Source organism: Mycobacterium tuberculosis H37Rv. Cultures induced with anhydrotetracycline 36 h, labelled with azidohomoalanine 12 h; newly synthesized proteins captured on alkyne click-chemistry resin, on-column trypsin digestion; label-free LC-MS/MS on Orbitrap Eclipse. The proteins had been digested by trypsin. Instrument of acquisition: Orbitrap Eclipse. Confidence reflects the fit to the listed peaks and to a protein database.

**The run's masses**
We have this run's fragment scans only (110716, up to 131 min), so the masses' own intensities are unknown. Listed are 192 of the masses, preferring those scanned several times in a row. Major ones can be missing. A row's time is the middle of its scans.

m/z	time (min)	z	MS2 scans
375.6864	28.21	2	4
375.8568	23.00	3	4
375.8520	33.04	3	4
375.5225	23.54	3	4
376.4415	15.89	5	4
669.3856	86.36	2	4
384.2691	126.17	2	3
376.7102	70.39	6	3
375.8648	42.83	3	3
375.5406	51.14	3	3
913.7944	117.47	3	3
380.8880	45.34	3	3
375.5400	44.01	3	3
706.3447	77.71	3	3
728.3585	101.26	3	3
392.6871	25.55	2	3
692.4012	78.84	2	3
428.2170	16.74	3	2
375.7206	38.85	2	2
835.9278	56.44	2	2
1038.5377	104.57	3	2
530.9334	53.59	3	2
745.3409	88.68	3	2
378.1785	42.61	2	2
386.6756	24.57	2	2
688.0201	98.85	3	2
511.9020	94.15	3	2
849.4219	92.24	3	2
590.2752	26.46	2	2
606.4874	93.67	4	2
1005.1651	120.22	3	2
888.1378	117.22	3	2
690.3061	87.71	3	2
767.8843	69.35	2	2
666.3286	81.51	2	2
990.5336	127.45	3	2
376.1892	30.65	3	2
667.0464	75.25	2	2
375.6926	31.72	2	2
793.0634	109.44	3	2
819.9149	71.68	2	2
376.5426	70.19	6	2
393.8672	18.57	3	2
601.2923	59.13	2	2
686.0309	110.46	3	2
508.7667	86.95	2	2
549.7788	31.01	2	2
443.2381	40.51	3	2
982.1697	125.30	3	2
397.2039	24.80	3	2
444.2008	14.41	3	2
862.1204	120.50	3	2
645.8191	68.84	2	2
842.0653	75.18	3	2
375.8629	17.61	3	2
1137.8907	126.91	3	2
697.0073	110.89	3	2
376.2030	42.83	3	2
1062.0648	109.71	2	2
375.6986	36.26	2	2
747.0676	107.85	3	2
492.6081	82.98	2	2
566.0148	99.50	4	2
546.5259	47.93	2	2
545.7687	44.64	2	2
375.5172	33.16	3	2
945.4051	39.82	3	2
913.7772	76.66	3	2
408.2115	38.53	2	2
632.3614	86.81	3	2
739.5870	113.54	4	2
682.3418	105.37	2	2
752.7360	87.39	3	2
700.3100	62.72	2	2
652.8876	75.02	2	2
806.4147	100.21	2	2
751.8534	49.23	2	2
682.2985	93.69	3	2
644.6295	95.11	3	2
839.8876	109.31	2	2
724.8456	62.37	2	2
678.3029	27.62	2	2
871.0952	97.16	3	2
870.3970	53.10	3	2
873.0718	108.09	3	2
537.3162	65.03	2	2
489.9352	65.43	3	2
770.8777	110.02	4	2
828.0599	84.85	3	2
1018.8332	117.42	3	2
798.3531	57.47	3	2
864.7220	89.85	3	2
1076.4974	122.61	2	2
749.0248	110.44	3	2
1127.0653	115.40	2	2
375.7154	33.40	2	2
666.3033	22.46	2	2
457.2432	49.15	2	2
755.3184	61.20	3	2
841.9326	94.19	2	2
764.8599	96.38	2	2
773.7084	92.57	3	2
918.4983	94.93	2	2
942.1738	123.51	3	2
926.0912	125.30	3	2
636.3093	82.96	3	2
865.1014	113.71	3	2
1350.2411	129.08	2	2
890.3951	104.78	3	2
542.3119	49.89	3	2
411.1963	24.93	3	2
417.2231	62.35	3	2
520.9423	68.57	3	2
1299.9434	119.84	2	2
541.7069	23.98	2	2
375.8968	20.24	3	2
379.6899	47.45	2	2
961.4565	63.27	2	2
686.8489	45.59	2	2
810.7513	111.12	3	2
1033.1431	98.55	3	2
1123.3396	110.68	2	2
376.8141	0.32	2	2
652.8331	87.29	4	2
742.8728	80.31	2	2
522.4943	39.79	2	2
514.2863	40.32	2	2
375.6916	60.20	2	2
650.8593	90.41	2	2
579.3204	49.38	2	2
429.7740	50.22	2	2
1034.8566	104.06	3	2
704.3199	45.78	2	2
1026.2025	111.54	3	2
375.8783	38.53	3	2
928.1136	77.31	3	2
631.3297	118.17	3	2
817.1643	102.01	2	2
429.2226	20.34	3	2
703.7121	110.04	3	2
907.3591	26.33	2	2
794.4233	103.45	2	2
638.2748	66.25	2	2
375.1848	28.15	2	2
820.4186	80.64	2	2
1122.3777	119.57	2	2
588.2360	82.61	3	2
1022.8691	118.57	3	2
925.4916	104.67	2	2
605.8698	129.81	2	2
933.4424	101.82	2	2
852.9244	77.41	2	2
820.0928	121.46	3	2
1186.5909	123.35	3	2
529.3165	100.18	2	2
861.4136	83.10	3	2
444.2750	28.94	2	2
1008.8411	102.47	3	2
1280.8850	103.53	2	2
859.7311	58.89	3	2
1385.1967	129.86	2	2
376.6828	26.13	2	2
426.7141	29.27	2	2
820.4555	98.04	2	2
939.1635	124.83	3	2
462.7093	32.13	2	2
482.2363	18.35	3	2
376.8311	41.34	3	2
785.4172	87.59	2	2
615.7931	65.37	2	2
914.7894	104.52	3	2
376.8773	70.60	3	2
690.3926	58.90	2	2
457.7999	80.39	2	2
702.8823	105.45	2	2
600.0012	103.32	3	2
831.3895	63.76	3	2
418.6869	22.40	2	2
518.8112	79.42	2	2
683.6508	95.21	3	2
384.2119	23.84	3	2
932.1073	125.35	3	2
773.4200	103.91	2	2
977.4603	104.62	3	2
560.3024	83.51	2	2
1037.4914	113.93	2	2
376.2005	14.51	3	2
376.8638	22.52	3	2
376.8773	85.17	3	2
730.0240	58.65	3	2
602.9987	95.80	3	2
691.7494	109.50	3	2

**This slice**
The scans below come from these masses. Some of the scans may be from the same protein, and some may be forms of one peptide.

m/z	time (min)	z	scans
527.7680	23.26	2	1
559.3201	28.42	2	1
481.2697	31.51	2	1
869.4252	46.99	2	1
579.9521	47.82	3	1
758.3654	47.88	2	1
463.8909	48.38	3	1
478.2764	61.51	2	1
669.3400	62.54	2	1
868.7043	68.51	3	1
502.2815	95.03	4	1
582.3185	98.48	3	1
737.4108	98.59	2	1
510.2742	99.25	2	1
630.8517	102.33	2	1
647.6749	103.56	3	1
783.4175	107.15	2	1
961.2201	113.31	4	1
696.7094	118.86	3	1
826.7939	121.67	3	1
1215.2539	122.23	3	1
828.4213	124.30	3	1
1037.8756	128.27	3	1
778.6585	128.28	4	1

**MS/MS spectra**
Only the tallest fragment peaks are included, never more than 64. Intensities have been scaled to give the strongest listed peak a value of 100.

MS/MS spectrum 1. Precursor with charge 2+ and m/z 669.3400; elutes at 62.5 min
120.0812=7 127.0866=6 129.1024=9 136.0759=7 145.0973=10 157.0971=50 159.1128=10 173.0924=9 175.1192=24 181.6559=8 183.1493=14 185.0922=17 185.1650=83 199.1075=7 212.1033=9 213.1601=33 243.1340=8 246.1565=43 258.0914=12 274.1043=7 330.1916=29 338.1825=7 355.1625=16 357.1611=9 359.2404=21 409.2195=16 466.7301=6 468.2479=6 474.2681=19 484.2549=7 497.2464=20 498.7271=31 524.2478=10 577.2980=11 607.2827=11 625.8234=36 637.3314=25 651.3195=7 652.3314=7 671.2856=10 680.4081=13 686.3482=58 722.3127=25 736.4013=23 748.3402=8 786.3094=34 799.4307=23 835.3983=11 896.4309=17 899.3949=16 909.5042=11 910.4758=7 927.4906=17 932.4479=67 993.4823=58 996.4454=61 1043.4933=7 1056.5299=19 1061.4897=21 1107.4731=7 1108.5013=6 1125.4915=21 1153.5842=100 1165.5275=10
Fragment assignments: 175.1192 is y1; 246.1565 is y2; 359.2404 is y3; 474.2681 is y4; 686.3482 is y6; 799.4307 is y7; 927.4906 is y8; 1056.5299 is y9; 1153.5842 is y10; 577.2980 is y10(2+); 625.8234 is y11(2+); 185.0922 is b2; 652.3314 is b6; 157.0971 is a2; 355.1625 is int(PEQ); 468.2479 is int(PEQL)
Proposed peptide: SPPEQLPDDIAR
Reliability: confident, 99%
From: Myo-inositol-1-phosphate synthase (ino1, A0A0U0QZL1)
Probable co-eluting peptide: VIEPIDM(ox)DAYR, charge 2, m/z 669.32; its peaks: 213.1601 is b2; 338.1825 is y2; 409.2195 is y3; 524.2478 is y4; 671.2856 is y5; 786.3094 is y6; 899.3949 is y7; 996.4454 is y8; 1125.4915 is y9

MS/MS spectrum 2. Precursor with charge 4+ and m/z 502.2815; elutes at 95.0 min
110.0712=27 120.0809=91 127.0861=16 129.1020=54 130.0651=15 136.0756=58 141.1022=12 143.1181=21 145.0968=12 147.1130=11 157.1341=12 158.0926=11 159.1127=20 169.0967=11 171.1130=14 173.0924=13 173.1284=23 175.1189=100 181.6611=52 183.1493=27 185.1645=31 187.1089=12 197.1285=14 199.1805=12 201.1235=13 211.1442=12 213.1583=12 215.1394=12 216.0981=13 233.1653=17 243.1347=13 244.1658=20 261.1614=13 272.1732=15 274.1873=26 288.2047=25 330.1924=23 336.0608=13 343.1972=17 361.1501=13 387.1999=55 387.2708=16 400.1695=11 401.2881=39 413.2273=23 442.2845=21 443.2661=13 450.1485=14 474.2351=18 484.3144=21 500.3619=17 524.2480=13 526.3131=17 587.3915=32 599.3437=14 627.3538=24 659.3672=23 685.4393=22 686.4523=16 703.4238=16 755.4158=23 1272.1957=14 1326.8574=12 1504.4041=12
Fragment assignments: 175.1189 is y1; 413.2273 is y3; 526.3131 is y4; 627.3538 is y5; 755.4158 is y7; 599.3437 is y11(2+); 197.1285 is b2; 158.0926 is y1-17; 110.0712 is immonium H
Proposed peptide: VPIVGDDIKSQVGATITHR
Reliability: probable, 90%
From: Myo-inositol-1-phosphate synthase (ino1, A0A0U0QZL1)

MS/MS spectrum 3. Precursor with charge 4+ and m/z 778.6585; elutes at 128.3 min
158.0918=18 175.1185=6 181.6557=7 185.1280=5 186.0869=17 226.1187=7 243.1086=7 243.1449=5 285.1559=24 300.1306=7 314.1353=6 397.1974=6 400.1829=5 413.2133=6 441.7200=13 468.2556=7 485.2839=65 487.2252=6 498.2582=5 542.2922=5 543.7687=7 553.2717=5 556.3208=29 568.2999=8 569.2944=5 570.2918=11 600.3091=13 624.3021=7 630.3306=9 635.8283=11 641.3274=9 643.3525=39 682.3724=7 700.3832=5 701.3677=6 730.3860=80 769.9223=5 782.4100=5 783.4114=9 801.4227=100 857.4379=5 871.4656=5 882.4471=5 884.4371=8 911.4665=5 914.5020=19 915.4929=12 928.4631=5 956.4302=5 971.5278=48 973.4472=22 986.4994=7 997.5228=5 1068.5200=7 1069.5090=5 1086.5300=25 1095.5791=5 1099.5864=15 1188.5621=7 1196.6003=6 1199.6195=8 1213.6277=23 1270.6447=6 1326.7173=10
Fragment assignments: 175.1185 is y1; 485.2839 is y4; 243.1449 is y4(2+); 556.3208 is y5; 643.3525 is y6; 730.3860 is y7; 801.4227 is y8; 914.5020 is y9; 971.5278 is y10; 1099.5864 is y11; 1213.6277 is y12; 1326.7173 is y13; 186.0869 is b2; 285.1559 is b3; 400.1829 is b4; 570.2918 is b6; 641.3274 is b7; 973.4472 is b10; 1086.5300 is b11; 1199.6195 is b12; 1270.6447 is b13; 468.2556 is y4-17; 783.4114 is y8-18; 1196.6003 is y12-17; 624.3021 is b7-17; 1068.5200 is b11-18; 1069.5090 is b11-17; 158.0918 is a2; 542.2922 is a6; 185.1280 is int(LA); 243.1086 is int(NQ); 300.1306 is int(NQG); 413.2133 is int(LNQG)
Proposed peptide: NAVDGLATC(cam)ALLAATETLLNQGLASSAPNVR
Reliability: confident, 99%
From: Aspartate aminotransferase (Rv3722c, O69689)

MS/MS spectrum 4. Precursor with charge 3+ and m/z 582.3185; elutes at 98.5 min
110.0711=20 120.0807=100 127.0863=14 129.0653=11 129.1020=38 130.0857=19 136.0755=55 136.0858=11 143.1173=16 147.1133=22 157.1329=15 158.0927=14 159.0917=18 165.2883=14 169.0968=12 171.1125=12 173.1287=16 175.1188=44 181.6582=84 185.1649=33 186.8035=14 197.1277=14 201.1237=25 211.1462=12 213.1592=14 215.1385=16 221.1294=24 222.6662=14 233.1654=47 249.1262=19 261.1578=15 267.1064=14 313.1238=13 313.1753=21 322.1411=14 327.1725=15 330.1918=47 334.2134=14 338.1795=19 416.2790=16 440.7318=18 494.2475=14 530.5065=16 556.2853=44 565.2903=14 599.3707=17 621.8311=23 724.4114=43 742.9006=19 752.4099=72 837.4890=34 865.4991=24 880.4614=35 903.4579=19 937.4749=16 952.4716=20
Fragment assignments: 147.1133 is y1; 313.1753 is y5(2+); 880.4614 is y8; 440.7318 is y8(2+); 556.2853 is b6; 327.1725 is b7(2+); 752.4099 is b8; 865.4991 is b9; 129.1020 is y1-18; 130.0857 is y1-17; 724.4114 is a8; 322.1411 is int(SAY); 136.0755 is immonium Y
Proposed peptide: DRGIGGPVIPASAYLMK
Reliability: probable, 90%
From: Myo-inositol-1-phosphate synthase (ino1, A0A0U0QZL1)

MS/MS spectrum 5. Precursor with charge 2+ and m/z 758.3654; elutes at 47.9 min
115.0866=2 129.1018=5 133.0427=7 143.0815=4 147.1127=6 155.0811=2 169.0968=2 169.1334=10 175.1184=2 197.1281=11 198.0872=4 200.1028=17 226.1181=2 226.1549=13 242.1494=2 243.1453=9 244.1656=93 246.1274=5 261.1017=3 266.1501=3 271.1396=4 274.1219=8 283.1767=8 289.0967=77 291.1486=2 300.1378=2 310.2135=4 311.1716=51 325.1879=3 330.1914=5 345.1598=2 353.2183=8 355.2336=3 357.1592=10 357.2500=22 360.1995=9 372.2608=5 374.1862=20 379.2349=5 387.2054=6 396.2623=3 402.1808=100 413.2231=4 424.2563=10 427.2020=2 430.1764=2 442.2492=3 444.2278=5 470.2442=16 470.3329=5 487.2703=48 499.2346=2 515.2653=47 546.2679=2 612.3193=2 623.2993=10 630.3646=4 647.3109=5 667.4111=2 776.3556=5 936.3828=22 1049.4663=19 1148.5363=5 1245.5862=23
Fragment assignments: 175.1184 is y1; 360.1995 is y3; 546.2679 is y5; 647.3109 is y6; 776.3556 is y7; 936.3828 is y8; 1049.4663 is y9; 1148.5363 is y10; 1245.5862 is y11; 623.2993 is y11(2+); 143.0815 is b2; 200.1028 is b3; 271.1396 is b4; 115.0866 is a2; 243.1453 is a4; 133.0427 is immonium C(cam)
Proposed peptide: AAGAPVIC(cam)ETADQGR
Reliability: confident, 99%
From: Probable endonuclease 4 (end, P9WQ13)

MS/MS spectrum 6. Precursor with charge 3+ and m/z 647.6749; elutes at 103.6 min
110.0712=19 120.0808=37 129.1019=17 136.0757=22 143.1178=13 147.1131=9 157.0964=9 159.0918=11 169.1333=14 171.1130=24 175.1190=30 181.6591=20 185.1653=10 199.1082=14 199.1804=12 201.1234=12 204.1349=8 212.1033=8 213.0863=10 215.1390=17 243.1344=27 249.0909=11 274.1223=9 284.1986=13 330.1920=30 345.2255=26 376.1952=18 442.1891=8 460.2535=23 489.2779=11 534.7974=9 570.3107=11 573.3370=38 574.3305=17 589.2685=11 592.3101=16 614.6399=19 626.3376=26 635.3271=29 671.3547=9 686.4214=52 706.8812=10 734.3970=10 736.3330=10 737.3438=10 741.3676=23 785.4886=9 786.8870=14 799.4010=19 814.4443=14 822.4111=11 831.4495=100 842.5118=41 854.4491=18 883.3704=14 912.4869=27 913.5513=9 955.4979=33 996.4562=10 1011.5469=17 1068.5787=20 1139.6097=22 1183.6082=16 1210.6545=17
Fragment assignments: 175.1190 is y1; 345.2255 is y3; 460.2535 is y4; 573.3370 is y5; 686.4214 is y6; 785.4886 is y7; 842.5118 is y8; 913.5513 is y9; 243.1344 is b2; 215.1390 is a2; 159.0918 is immonium W
Proposed peptide: LEVWDSPNSAGVIIDAVR
Reliability: confident, 99%
From: Myo-inositol-1-phosphate synthase (ino1, A0A0U0QZL1)
Probable co-eluting peptide: TPTAC(cam)AMAALTLDHLSGGR, charge 3, m/z 648.32; its peaks: 199.1082 is b2; 376.1952 is y4; 489.2779 is y5; 626.3376 is y6; 741.3676 is y7; 854.4491 is y8; 955.4979 is y9; 1068.5787 is y10; 1210.6545 is y12

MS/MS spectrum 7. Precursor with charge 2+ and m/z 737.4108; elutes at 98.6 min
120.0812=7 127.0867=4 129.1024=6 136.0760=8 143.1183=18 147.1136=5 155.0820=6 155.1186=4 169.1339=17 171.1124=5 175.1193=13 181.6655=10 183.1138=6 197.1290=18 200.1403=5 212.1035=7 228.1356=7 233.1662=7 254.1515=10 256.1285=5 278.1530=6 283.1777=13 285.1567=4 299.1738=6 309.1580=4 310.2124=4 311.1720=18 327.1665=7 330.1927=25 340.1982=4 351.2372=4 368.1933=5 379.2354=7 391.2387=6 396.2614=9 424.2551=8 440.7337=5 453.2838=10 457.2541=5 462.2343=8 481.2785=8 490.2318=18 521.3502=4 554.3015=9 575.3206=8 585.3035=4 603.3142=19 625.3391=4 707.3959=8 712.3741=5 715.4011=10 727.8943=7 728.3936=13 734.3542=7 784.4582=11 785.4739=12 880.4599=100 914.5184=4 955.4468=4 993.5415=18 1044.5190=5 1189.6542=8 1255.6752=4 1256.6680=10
Compared with scan 4, the neutral mass is about 271.13 Da lighter. The peaks in common include that scan's y1, y8 and y8(2+). Shifted by that mass: scan 4's b6 to 285.1567 (b4 here), b8 to 481.2785 (b6 here).
Fragment assignments: 147.1136 is y1; 278.1530 is y2; 391.2387 is y3; 554.3015 is y4; 625.3391 is y5; 712.3741 is y6; 880.4599 is y8; 440.7337 is y8(2+); 993.5415 is y9; 1189.6542 is y11; 171.1124 is b2; 228.1356 is b3; 285.1567 is b4; 481.2785 is b6; 129.1024 is y1-18; 143.1183 is a2; 200.1403 is a3; 453.2838 is a6; 212.1035 is int(GGP); 254.1515 is int(GPV); 256.1285 is int(PAS); 310.2124 is int(PVI); 311.1720 is int(GGPV); 327.1665 is int(PASA); 490.2318 is int(PASAY); 603.3142 is int(PASAYL); 136.0760 is immonium Y
Proposed peptide: GIGGPVIPASAYLMK
Reliability: confident, 99%
From: Myo-inositol-1-phosphate synthase (ino1, A0A0U0QZL1)

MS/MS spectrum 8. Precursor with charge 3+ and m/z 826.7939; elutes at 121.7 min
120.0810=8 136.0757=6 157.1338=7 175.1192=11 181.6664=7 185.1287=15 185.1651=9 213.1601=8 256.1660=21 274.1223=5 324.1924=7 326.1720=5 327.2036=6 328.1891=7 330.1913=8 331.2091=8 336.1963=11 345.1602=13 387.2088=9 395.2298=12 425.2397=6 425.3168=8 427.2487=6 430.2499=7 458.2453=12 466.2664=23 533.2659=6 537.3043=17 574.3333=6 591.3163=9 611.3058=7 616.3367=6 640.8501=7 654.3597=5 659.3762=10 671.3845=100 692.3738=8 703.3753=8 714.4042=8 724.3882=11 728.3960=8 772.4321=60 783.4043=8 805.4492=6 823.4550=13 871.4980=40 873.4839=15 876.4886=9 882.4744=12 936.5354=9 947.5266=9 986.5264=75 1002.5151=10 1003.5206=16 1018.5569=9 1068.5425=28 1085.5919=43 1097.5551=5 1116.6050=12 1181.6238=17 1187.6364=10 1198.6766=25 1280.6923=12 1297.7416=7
Fragment assignments: 175.1192 is y1; 574.3333 is y5; 671.3845 is y6; 336.1963 is y6(2+); 772.4321 is y7; 871.4980 is y8; 986.5264 is y9; 1085.5919 is y10; 1198.6766 is y11; 1297.7416 is y12; 185.1287 is b2; 256.1660 is b3; 387.2088 is b4; 458.2453 is b5; 783.4043 is b8; 882.4744 is b9; 1068.5425 is b11; 1181.6238 is b12; 1280.6923 is b13; 654.3597 is y6-17; 427.2487 is y8-18(2+); 157.1338 is a2; 430.2499 is a5; 185.1651 is int(LV-28); 213.1601 is int(LV); 274.1223 is int(AAM); 326.1720 is int(PDL); 328.1891 is int(DLV); 345.1602 is int(AAMA); 425.2397 is int(PDLV); 611.3058 is int(PDLVGE)
Proposed peptide: LAAMAPDLVGELVLVDVTPSALQR
Reliability: confident, 99%
From: Myo-inositol-1-phosphate synthase (ino1, A0A0U0QZL1)

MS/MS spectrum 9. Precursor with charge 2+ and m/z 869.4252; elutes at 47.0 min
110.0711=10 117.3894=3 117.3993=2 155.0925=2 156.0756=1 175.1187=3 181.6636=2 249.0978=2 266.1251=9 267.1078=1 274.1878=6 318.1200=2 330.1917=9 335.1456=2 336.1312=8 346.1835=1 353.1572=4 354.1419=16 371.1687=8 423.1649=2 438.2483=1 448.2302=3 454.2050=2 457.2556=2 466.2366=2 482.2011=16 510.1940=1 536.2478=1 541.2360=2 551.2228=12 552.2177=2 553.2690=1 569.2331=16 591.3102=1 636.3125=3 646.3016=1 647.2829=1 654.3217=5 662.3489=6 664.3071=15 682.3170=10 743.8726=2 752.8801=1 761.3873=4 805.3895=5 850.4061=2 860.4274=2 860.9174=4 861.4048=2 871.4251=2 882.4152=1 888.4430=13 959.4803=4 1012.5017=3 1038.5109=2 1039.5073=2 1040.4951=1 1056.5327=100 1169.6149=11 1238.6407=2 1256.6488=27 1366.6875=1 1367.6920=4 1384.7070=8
Fragment assignments: 175.1187 is y1; 274.1878 is y2; 591.3102 is y5; 662.3489 is y6; 888.4430 is y8; 959.4803 is y9; 1056.5327 is y10; 1169.6149 is y11; 1256.6488 is y12; 1384.7070 is y13; 761.3873 is y14(2+); 354.1419 is b3; 482.2011 is b4; 569.2331 is b5; 682.3170 is b6; 850.4061 is b8; 1039.5073 is y10-17; 1238.6407 is y12-18; 1366.6875 is y13-18; 1367.6920 is y13-17; 752.8801 is y14-17(2+); 336.1312 is b3-18; 551.2228 is b5-18; 664.3071 is b6-18; 454.2050 is a4; 541.2360 is a5; 654.3217 is a6; 860.4274 is prec-18(2+); 860.9174 is prec-17(2+); 249.0978 is int(EH-18); 266.1251 is int(HQ); 267.1078 is int(EH); 335.1456 is int(HQS-18); 353.1572 is int(HQS); 110.0711 is immonium H
Proposed peptide: SEHQSLPAPEASTEVR
Reliability: confident, 99%
From: Myo-inositol-1-phosphate synthase (ino1, A0A0U0QZL1)

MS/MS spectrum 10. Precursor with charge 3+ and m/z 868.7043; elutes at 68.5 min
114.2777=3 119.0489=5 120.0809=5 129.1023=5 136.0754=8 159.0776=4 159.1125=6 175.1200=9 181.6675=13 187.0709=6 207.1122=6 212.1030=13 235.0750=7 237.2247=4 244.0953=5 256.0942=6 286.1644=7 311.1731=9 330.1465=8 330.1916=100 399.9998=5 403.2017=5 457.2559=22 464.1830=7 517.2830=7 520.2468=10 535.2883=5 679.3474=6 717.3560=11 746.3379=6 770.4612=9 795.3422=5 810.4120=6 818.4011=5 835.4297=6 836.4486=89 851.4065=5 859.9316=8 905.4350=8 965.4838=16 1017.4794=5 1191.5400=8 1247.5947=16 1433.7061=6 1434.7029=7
Fragment assignments: -
Proposed peptide: unidentified

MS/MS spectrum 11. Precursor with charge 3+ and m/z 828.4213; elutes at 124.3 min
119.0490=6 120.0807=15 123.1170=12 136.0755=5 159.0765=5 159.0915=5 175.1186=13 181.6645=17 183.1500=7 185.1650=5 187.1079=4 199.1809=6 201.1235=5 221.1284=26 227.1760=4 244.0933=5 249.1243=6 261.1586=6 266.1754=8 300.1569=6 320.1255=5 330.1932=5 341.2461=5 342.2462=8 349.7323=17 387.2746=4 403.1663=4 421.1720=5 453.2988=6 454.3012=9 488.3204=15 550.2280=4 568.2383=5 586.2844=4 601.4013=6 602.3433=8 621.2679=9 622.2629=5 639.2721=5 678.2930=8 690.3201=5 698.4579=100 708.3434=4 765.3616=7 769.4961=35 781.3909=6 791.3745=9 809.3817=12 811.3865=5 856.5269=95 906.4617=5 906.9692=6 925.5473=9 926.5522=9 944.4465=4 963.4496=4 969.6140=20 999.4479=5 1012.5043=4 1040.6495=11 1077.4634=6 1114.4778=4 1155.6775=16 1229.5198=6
Fragment assignments: 175.1186 is y1; 387.2746 is y3; 488.3204 is y4; 601.4013 is y5; 698.4579 is y6; 349.7323 is y6(2+); 769.4961 is y7; 856.5269 is y8; 969.6140 is y9; 1040.6495 is y10; 1155.6775 is y11; 249.1243 is b2; 421.1720 is b4; 568.2383 is b5; 639.2721 is b6; 809.3817 is b8; 999.4479 is b9; 1114.4778 is b10; 1229.5198 is b11; 403.1663 is b4-18; 550.2280 is b5-18; 621.2679 is b6-18; 678.2930 is b7-18; 791.3745 is b8-18; 221.1284 is a2; 781.3909 is a8; 159.0765 is int(SA); 201.1235 is int(LS); 300.1569 is int(DAL); 320.1255 is int(FGD); 120.0807 is immonium F; 159.0915 is immonium W
Proposed peptide: TFGDFAGLW(kyn)DDVDALSAPITLVR
Reliability: probable, 90%
From: Myo-inositol-1-phosphate synthase (ino1, A0A0U0QZL1)

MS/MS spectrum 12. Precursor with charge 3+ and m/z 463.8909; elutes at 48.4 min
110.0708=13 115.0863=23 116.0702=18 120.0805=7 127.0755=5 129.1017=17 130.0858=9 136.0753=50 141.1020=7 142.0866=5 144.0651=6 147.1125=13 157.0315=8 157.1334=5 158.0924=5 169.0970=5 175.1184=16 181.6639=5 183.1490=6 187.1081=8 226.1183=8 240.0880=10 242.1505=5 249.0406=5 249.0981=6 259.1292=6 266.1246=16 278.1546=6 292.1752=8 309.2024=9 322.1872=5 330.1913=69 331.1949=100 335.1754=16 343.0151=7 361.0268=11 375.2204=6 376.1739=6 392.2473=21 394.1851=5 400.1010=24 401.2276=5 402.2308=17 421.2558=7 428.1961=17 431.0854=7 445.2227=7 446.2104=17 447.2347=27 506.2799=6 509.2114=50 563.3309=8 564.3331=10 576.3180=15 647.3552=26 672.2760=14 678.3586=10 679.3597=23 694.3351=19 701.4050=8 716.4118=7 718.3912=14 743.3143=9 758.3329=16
Fragment assignments: 147.1125 is y1; 278.1546 is y2; 335.1754 is y3; 576.3180 is y5; 647.3552 is y6; 718.3912 is y7; 266.1246 is b2; 394.1851 is b3; 509.2114 is b4; 672.2760 is b5; 743.3143 is b6; 129.1017 is y1-18; 130.0858 is y1-17; 445.2227 is y4-18; 446.2104 is y4-17; 249.0981 is b2-17; 376.1739 is b3-18; 110.0708 is immonium H; 136.0753 is immonium Y
Proposed peptide: HQQDYAALQGMK
Reliability: confident, 99%
From: Aspartate aminotransferase (Rv3722c, O69689)

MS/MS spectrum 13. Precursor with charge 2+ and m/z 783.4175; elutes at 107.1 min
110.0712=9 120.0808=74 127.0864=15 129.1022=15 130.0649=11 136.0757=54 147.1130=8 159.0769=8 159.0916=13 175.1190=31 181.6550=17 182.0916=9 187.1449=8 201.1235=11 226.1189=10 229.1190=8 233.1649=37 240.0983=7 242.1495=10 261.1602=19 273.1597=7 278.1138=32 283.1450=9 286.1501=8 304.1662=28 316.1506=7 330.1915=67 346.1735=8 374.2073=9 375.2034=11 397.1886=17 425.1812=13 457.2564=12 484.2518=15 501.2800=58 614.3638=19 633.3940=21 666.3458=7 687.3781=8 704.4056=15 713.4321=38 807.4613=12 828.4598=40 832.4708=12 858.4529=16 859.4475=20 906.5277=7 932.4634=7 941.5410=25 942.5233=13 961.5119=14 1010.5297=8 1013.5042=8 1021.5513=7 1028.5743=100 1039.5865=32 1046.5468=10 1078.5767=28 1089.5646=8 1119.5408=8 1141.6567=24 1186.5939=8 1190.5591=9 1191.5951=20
Fragment assignments: 175.1190 is y1; 501.2800 is y5; 614.3638 is y6; 713.4321 is y7; 828.4598 is y8; 941.5410 is y9; 1028.5743 is y10; 1141.6567 is y11; 278.1138 is b3; 425.1812 is b4; 484.2518 is y5-17; 397.1886 is a4; 159.0769 is int(GT); 201.1235 is int(IS); 229.1190 is int(LD); 233.1649 is int(FI-28); 261.1602 is int(FI); 316.1506 is int(SLD); 120.0808 is immonium F; 136.0757 is immonium Y
Proposed peptide: GGYFISLDVLPGTAR
Reliability: confident, 99%
From: Aspartate aminotransferase (Rv3722c, O69689)
Probable co-eluting peptide: GVFALGDVSSPYLLK, charge 2, m/z 783.43; its peaks: 147.1130 is y1; 304.1662 is b3; 375.2034 is b4; 633.3940 is y5; 807.4613 is y7; 906.5277 is y8; 1021.5513 is y9; 1078.5767 is y10

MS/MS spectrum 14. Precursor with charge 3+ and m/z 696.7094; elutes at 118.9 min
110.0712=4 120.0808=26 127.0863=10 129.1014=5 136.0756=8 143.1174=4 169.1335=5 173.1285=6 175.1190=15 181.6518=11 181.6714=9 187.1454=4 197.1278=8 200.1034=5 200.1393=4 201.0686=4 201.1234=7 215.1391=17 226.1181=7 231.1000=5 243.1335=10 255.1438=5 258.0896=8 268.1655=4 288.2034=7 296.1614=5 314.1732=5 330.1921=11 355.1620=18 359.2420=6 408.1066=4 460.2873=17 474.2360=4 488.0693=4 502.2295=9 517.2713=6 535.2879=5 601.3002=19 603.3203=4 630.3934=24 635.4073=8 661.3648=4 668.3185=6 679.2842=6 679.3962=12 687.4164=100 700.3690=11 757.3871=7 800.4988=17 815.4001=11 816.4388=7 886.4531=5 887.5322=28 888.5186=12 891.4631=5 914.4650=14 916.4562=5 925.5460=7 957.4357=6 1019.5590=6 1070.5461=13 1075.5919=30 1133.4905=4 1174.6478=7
Fragment assignments: 175.1190 is y1; 288.2034 is y2; 359.2420 is y3; 460.2873 is y4; 630.3934 is y6; 687.4164 is y7; 800.4988 is y8; 887.5322 is y9; 1075.5919 is y11; 1174.6478 is y12; 243.1335 is b2; 314.1732 is b3; 668.3185 is b7; 815.4001 is b8; 914.4650 is b9; 1070.5461 is b11; 296.1614 is b3-18; 215.1391 is a2; 173.1285 is int(SL-28); 201.1234 is int(SL); 226.1181 is int(APG); 355.1620 is int(PGAE); 502.2295 is int(PGAEF); 601.3002 is int(PGAEFV); 120.0808 is immonium F
Proposed peptide: ELAPGAEFVVGMSLGGLTAIR
Reliability: confident, 99%
From: Myo-inositol-1-phosphate synthase (ino1, A0A0U0QZL1)

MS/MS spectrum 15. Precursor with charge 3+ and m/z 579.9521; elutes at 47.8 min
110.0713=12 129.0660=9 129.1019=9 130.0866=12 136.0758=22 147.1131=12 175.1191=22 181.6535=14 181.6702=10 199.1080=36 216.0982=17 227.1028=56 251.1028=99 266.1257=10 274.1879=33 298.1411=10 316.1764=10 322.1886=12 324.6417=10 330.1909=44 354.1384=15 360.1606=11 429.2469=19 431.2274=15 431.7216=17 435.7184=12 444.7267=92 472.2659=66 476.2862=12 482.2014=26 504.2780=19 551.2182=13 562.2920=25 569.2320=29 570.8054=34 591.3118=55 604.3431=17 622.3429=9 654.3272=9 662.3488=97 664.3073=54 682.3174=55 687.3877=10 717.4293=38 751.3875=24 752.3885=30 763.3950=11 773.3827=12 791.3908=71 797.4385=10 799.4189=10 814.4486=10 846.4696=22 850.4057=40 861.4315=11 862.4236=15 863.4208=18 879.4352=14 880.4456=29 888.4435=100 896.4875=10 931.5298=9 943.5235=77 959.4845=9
Same neutral mass as scan 9, at another charge. Shared peaks include that scan's b6, b8, y1, y2, y5, y6, y8 and y9.
Fragment assignments: 175.1191 is y1; 274.1879 is y2; 504.2780 is y4; 591.3118 is y5; 662.3488 is y6; 791.3908 is y7; 888.4435 is y8; 444.7267 is y8(2+); 959.4845 is y9; 354.1384 is b3; 482.2014 is b4; 569.2320 is b5; 682.3174 is b6; 850.4057 is b8; 773.3827 is y7-18; 435.7184 is y8-18(2+); 752.3885 is y14-18(2+); 551.2182 is b5-18; 664.3073 is b6-18; 199.1080 is int(PE-28); 216.0982 is int(QS); 227.1028 is int(PE); 266.1257 is int(HQ); 298.1411 is int(APE); 110.0713 is immonium H
Proposed peptide: SEHQSLPAPEASTEVR
Reliability: confident, 99%
From: Myo-inositol-1-phosphate synthase (ino1, A0A0U0QZL1)

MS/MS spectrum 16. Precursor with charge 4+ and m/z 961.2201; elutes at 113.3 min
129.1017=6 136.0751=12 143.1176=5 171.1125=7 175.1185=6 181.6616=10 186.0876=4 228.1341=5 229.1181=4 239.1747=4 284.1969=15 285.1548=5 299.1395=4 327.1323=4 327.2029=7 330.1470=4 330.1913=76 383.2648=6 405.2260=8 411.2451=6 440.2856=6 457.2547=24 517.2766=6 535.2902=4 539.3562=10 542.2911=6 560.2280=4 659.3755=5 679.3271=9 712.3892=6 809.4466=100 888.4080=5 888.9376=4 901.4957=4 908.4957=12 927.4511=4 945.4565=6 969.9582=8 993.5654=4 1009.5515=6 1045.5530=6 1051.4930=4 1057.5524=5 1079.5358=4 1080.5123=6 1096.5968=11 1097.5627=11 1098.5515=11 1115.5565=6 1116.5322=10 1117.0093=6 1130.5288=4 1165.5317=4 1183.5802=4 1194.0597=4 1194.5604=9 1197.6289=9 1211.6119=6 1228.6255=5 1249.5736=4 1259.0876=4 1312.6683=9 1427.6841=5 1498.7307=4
Fragment assignments: 175.1185 is y1; 411.2451 is y3; 542.2911 is y4; 712.3892 is y6; 809.4466 is y7; 405.2260 is y7(2+); 908.4957 is y8; 1009.5515 is y9; 1096.5968 is y10; 1197.6289 is y11; 1312.6683 is y12; 1427.6841 is y13; 1498.7307 is y14; 888.4080 is y16(2+); 969.9582 is y17(2+); 1051.4930 is y18(2+); 1165.5317 is y20(2+); 1194.0597 is y21(2+); 171.1125 is b2; 284.1969 is b3; 383.2648 is b4; 440.2856 is b5; 539.3562 is b6; 1115.5565 is b12; 1228.6255 is b13; 1249.5736 is y22-17(2+); 1097.5627 is b12-18; 1211.6119 is b13-17; 143.1176 is a2; 186.0876 is int(QG); 228.1341 is int(VQ); 229.1181 is int(VE); 285.1548 is int(VQG); 299.1395 is int(YY-28); 327.1323 is int(YY); 136.0751 is immonium Y; 1194.5604 is y21(2+) M+1
Proposed peptide: VAIVGVGNC(cam)ASSLVQGVEYYYNADDTSTVPGLMHVR
Reliability: confident, 99%
From: Myo-inositol-1-phosphate synthase (ino1, A0A0U0QZL1)

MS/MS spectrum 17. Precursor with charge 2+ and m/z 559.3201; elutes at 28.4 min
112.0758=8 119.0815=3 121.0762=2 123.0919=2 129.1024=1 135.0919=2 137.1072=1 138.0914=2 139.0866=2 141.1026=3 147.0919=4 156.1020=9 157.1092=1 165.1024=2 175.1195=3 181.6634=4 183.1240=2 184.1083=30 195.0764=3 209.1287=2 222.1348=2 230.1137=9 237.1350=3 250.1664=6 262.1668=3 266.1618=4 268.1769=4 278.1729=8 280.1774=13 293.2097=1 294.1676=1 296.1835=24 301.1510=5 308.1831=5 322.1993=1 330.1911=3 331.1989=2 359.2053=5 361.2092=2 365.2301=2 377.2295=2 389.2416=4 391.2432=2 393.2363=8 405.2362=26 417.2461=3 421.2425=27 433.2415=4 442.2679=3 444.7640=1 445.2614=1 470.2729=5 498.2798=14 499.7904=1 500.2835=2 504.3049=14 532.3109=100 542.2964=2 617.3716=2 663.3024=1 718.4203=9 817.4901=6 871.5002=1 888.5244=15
Fragment assignments: 175.1195 is y1; 617.3716 is y5; 718.4203 is y6; 817.4901 is y7; 888.5244 is y8; 444.7640 is y8(2+); 230.1137 is b2; 301.1510 is b3; 157.1092 is y1-18; 871.5002 is y8-17; 499.7904 is y9-18(2+); 500.2835 is y9-17(2+); 445.2614 is y8(2+) M+1
Proposed peptide: TQAVTSNLKR
Reliability: probable, 90%
From: Myo-inositol-1-phosphate synthase (ino1, A0A0U0QZL1)

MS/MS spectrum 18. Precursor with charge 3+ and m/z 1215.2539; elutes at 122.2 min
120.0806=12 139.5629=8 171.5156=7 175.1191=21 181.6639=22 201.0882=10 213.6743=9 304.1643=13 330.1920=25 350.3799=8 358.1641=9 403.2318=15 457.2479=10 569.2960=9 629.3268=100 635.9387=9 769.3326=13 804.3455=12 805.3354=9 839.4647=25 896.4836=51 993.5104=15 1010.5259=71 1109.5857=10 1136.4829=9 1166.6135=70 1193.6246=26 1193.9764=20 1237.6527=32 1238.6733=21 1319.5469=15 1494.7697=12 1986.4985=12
Fragment assignments: 175.1191 is y1; 304.1643 is y2; 403.2318 is y3; 629.3268 is y5; 839.4647 is y7; 896.4836 is y8; 1010.5259 is y9; 1109.5857 is y10; 1166.6135 is y11; 1237.6527 is y12; 1494.7697 is y14; 804.3455 is b7; 993.5104 is y9-17; 201.0882 is int(AE); 358.1641 is int(DEL); 120.0806 is immonium F
Proposed peptide: MLSDDELTGLDEFALLAENAEQAGVNGPLPEVER picked at isotope +1
Reliability: probable, 85%
From: a variant or close relative of Myo-inositol-1-phosphate synthase (ino1, A0A0U0QZL1)

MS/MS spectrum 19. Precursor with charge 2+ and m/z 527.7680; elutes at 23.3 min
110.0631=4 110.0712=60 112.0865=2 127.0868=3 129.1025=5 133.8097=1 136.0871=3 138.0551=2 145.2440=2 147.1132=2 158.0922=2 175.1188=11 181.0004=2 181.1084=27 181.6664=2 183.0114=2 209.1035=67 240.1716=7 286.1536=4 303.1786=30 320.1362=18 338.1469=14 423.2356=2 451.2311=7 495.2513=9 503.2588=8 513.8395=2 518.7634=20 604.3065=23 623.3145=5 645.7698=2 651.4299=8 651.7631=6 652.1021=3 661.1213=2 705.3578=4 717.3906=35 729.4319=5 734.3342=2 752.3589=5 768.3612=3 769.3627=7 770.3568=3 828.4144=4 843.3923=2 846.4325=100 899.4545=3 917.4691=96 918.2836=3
Fragment assignments: 175.1188 is y1; 303.1786 is y2; 503.2588 is y4; 604.3065 is y5; 717.3906 is y6; 846.4325 is y7; 917.4691 is y8; 209.1035 is b2; 338.1469 is b3; 451.2311 is b4; 623.3145 is b6; 752.3589 is b7; 158.0922 is y1-17; 286.1536 is y2-17; 899.4545 is y8-18; 320.1362 is b3-18; 181.1084 is a2; 423.2356 is a4; 518.7634 is prec-18(2+); 110.0712 is immonium H; 112.0865 is immonium R-17
Proposed peptide: HAELTAEQR
Reliability: confident, 99%
From: Myo-inositol-1-phosphate synthase (ino1, A0A0U0QZL1)

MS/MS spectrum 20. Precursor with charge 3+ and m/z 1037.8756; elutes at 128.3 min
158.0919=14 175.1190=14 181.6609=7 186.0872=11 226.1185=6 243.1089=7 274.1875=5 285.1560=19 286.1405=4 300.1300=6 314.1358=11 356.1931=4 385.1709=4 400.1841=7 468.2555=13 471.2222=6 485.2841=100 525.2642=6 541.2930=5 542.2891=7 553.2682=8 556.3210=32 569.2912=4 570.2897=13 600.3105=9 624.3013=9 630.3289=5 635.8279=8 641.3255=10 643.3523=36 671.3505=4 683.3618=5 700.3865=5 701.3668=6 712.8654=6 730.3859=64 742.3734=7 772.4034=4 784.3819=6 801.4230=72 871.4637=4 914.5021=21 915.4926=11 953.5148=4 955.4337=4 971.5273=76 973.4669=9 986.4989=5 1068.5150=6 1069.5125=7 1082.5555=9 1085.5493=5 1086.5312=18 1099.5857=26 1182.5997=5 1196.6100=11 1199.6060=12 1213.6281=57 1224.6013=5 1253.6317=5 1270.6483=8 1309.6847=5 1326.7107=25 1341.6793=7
The same neutral mass as scan 3, at another charge and at about the same time. Recurring here: that scan's y6, y7, y8, y9, y10, y11, y12 and y13.
Fragment assignments: 175.1190 is y1; 274.1875 is y2; 485.2841 is y4; 556.3210 is y5; 643.3523 is y6; 730.3859 is y7; 801.4230 is y8; 914.5021 is y9; 971.5273 is y10; 1099.5857 is y11; 1213.6281 is y12; 1326.7107 is y13; 186.0872 is b2; 285.1560 is b3; 400.1841 is b4; 570.2897 is b6; 641.3255 is b7; 742.3734 is b8; 1086.5312 is b11; 1199.6060 is b12; 1270.6483 is b13; 1341.6793 is b14; 468.2555 is y4-17; 953.5148 is y10-18; 1082.5555 is y11-17; 541.2930 is y11-18(2+); 1196.6100 is y12-17; 1309.6847 is y13-17; 624.3013 is b7-17; 955.4337 is b10-18; 1068.5150 is b11-18; 158.0919 is a2; 243.1089 is int(NQ); 286.1405 is int(AVD); 300.1300 is int(NQG); 356.1931 is int(LNQ); 1069.5125 is b11-18 M+1
Proposed peptide: NAVDGLATC(cam)ALLAATETLLNQGLASSAPNVR
Reliability: confident, 99%
From: Aspartate aminotransferase (Rv3722c, O69689)

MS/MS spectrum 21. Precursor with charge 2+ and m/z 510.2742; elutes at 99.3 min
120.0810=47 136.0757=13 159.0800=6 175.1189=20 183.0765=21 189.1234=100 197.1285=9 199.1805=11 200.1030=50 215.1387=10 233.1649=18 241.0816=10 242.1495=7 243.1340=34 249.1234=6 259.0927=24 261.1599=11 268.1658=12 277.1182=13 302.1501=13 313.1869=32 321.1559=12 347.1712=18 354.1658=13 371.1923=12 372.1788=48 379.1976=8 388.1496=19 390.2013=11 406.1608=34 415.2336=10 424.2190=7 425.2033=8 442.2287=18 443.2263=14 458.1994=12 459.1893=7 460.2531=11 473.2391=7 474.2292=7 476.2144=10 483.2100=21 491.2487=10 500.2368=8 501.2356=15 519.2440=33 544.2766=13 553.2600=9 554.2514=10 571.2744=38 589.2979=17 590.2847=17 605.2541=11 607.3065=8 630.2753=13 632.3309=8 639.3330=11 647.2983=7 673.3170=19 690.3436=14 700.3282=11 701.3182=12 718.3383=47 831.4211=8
Fragment assignments: 189.1234 is y2; 200.1030 is b2; 313.1869 is b3; 442.2287 is b4; 571.2744 is b5; 718.3383 is b6; 831.4211 is b7; 183.0765 is b2-17; 424.2190 is b4-18; 425.2033 is b4-17; 553.2600 is b5-18; 554.2514 is b5-17; 700.3282 is b6-18; 701.3182 is b6-17; 690.3436 is a6; 354.1658 is int(LEE-18); 371.1923 is int(QLE); 372.1788 is int(LEE); 388.1496 is int(EEF-18); 390.2013 is int(EFI); 406.1608 is int(EEF); 500.2368 is int(QLEE); 519.2440 is int(LEEF); 120.0810 is immonium F
Proposed peptide: AQLEEFIIG
Reliability: confident, 99%
From: Myo-inositol-1-phosphate synthase (ino1, A0A0U0QZL1)

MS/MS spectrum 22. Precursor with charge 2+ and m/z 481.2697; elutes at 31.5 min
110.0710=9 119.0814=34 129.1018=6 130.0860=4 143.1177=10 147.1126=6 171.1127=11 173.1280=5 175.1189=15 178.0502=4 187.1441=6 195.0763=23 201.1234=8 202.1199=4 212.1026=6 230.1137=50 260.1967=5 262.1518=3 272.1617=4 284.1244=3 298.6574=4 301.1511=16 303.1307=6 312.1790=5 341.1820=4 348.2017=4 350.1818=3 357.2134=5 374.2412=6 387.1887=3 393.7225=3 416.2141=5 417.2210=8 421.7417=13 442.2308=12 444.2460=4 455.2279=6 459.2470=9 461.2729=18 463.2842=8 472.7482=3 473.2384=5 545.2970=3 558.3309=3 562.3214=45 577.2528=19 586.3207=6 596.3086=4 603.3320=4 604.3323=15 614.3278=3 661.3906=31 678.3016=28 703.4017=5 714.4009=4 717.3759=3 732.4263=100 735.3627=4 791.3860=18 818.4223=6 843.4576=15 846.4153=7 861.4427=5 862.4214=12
Compared with scan 17, the neutral mass is about 156.10 Da lighter. Shared peaks include scan 17's b2 and b3. Moved by the same mass: scan 17's y5 to 461.2729 (y4 here), y6 to 562.3214 (y5 here), y7 to 661.3906 (y6 here), y8 to 732.4263 (y7 here).
Fragment assignments: 147.1126 is y1; 260.1967 is y2; 374.2412 is y3; 461.2729 is y4; 562.3214 is y5; 661.3906 is y6; 732.4263 is y7; 230.1137 is b2; 301.1511 is b3; 129.1018 is y1-18; 130.0860 is y1-17; 357.2134 is y3-17; 444.2460 is y4-17; 545.2970 is y5-17; 843.4576 is y8-17; 421.7417 is y8-18(2+); 212.1026 is b2-18; 284.1244 is b3-17; 202.1199 is a2; 173.1280 is int(VT-28); 201.1234 is int(VT); 272.1617 is int(AVT); 303.1307 is int(TSN); 416.2141 is int(TSNL)
Proposed peptide: TQAVTSNLK
Reliability: confident, 99%
From: Myo-inositol-1-phosphate synthase (ino1, A0A0U0QZL1)
Probable co-eluting peptide: VALTC(cam)GNAR, charge 2, m/z 481.25; its peaks: 171.1127 is b2; 175.1189 is y1; 417.2210 is y4; 577.2528 is y5; 678.3016 is y6; 791.3860 is y7; 862.4214 is y8

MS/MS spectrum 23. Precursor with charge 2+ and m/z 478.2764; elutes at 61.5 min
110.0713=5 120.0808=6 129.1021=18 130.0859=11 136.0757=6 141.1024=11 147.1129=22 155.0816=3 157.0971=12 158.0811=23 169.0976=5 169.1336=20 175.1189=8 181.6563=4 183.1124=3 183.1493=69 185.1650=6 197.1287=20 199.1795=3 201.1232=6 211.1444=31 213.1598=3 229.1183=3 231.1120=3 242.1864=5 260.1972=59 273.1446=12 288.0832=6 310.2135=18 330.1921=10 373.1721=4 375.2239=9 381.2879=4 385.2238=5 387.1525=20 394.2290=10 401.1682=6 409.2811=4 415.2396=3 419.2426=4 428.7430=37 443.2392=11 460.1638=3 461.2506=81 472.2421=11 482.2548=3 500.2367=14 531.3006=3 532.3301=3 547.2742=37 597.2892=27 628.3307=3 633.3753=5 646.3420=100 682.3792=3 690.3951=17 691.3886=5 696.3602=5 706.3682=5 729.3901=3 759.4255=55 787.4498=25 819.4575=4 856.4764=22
Fragment assignments: 147.1129 is y1; 260.1972 is y2; 375.2239 is y3; 547.2742 is y5; 646.3420 is y6; 759.4255 is y7; 856.4764 is y8; 428.7430 is y8(2+); 197.1287 is b2; 310.2135 is b3; 409.2811 is b4; 696.3602 is b7; 129.1021 is y1-18; 130.0859 is y1-17; 242.1864 is y2-18; 472.2421 is y4-18; 628.3307 is y6-18; 169.1336 is a2; 381.2879 is a4; 157.0971 is int(VG); 183.1493 is int(PI-28); 185.1650 is int(IV-28); 201.1232 is int(DI-28); 211.1444 is int(PI); 213.1598 is int(IV); 229.1183 is int(DI); 288.0832 is int(GDD); 387.1525 is int(VGDD); 401.1682 is int(GDDI); 597.2892 is int(PIVGDD)
Proposed peptide: VPIVGDDIK
Reliability: confident, 99%
From: Myo-inositol-1-phosphate synthase (ino1, A0A0U0QZL1)

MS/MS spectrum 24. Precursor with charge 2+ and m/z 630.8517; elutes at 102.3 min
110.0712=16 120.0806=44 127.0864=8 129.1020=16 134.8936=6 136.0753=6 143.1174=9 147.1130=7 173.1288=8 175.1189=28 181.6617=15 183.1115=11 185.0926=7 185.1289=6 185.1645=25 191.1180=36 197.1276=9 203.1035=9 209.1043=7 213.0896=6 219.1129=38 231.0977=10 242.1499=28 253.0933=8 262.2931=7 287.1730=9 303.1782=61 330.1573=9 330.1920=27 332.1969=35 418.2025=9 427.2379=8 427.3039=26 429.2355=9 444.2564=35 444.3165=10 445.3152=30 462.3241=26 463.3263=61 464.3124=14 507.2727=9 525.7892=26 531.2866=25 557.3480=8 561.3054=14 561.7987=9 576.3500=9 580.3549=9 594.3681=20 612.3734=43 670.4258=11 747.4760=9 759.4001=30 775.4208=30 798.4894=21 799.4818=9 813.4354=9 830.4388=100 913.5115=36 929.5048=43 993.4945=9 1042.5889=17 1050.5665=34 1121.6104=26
Fragment assignments: 175.1189 is y1; 303.1782 is y2; 418.2025 is y3; 531.2866 is y4; 759.4001 is y6; 830.4388 is y7; 929.5048 is y8; 1042.5889 is y9; 219.1129 is b2; 332.1969 is b3; 191.1180 is a2; 120.0806 is immonium F
Proposed peptide: FALVAEVLDQR
Reliability: confident, 99%
From: Aspartate aminotransferase (Rv3722c, O69689)
Probable co-eluting peptide: AGLVTEVVAHDQLLPTAR, charge 3, m/z 630.69; its peaks: 242.1499 is b3; 444.2564 is y4; 670.4258 is y6; 913.5115 is y8; 1050.5665 is y9; 1121.6104 is y10

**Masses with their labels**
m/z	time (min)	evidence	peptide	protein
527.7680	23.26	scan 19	HAELTAEQR	ino1
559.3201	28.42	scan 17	TQAVTSNLKR	ino1
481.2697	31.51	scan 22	TQAVTSNLK	ino1
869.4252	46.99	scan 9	SEHQSLPAPEASTEVR	ino1
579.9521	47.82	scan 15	SEHQSLPAPEASTEVR	ino1
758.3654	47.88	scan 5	AAGAPVIC(cam)ETADQGR	end
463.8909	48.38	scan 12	HQQDYAALQGMK	Rv3722c
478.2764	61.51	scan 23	VPIVGDDIK	ino1
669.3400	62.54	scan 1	SPPEQLPDDIAR	ino1
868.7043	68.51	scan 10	not assigned	-
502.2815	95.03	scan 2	VPIVGDDIKSQVGATITHR	ino1
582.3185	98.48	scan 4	DRGIGGPVIPASAYLMK	ino1
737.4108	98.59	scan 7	GIGGPVIPASAYLMK	ino1
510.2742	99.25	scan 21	AQLEEFIIG	ino1
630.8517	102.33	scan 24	FALVAEVLDQR	Rv3722c
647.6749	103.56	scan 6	LEVWDSPNSAGVIIDAVR	ino1
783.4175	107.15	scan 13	GGYFISLDVLPGTAR	Rv3722c
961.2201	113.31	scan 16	VAIVGVGNC(cam)ASSLVQGVEYYYNADDTSTVPGLMHVR	ino1
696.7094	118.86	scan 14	ELAPGAEFVVGMSLGGLTAIR	ino1
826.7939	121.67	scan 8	LAAMAPDLVGELVLVDVTPSALQR	ino1
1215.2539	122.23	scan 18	MLSDDELTGLDEFALLAENAEQAGVNGPLPEVER picked at isotope +1	a variant or close relative of ino1
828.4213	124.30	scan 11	TFGDFAGLW(kyn)DDVDALSAPITLVR	ino1
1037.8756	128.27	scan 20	NAVDGLATC(cam)ALLAATETLLNQGLASSAPNVR	Rv3722c
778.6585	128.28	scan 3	NAVDGLATC(cam)ALLAATETLLNQGLASSAPNVR	Rv3722c

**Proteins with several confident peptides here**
- Scans 1, 2, 4, 6, 7, 8, 9, 11, 14, 15, 16, 17, 18, 19, 21, 22 and 23: 16 peptides of Myo-inositol-1-phosphate synthase (ino1, A0A0U0QZL1) or of its close relatives.
- Scans 3, 12, 13, 20 and 24: 4 peptides of Aspartate aminotransferase (Rv3722c, O69689). These scans cover residues 18-29, 322-332, 346-360 and 405-435 of its 435 residues.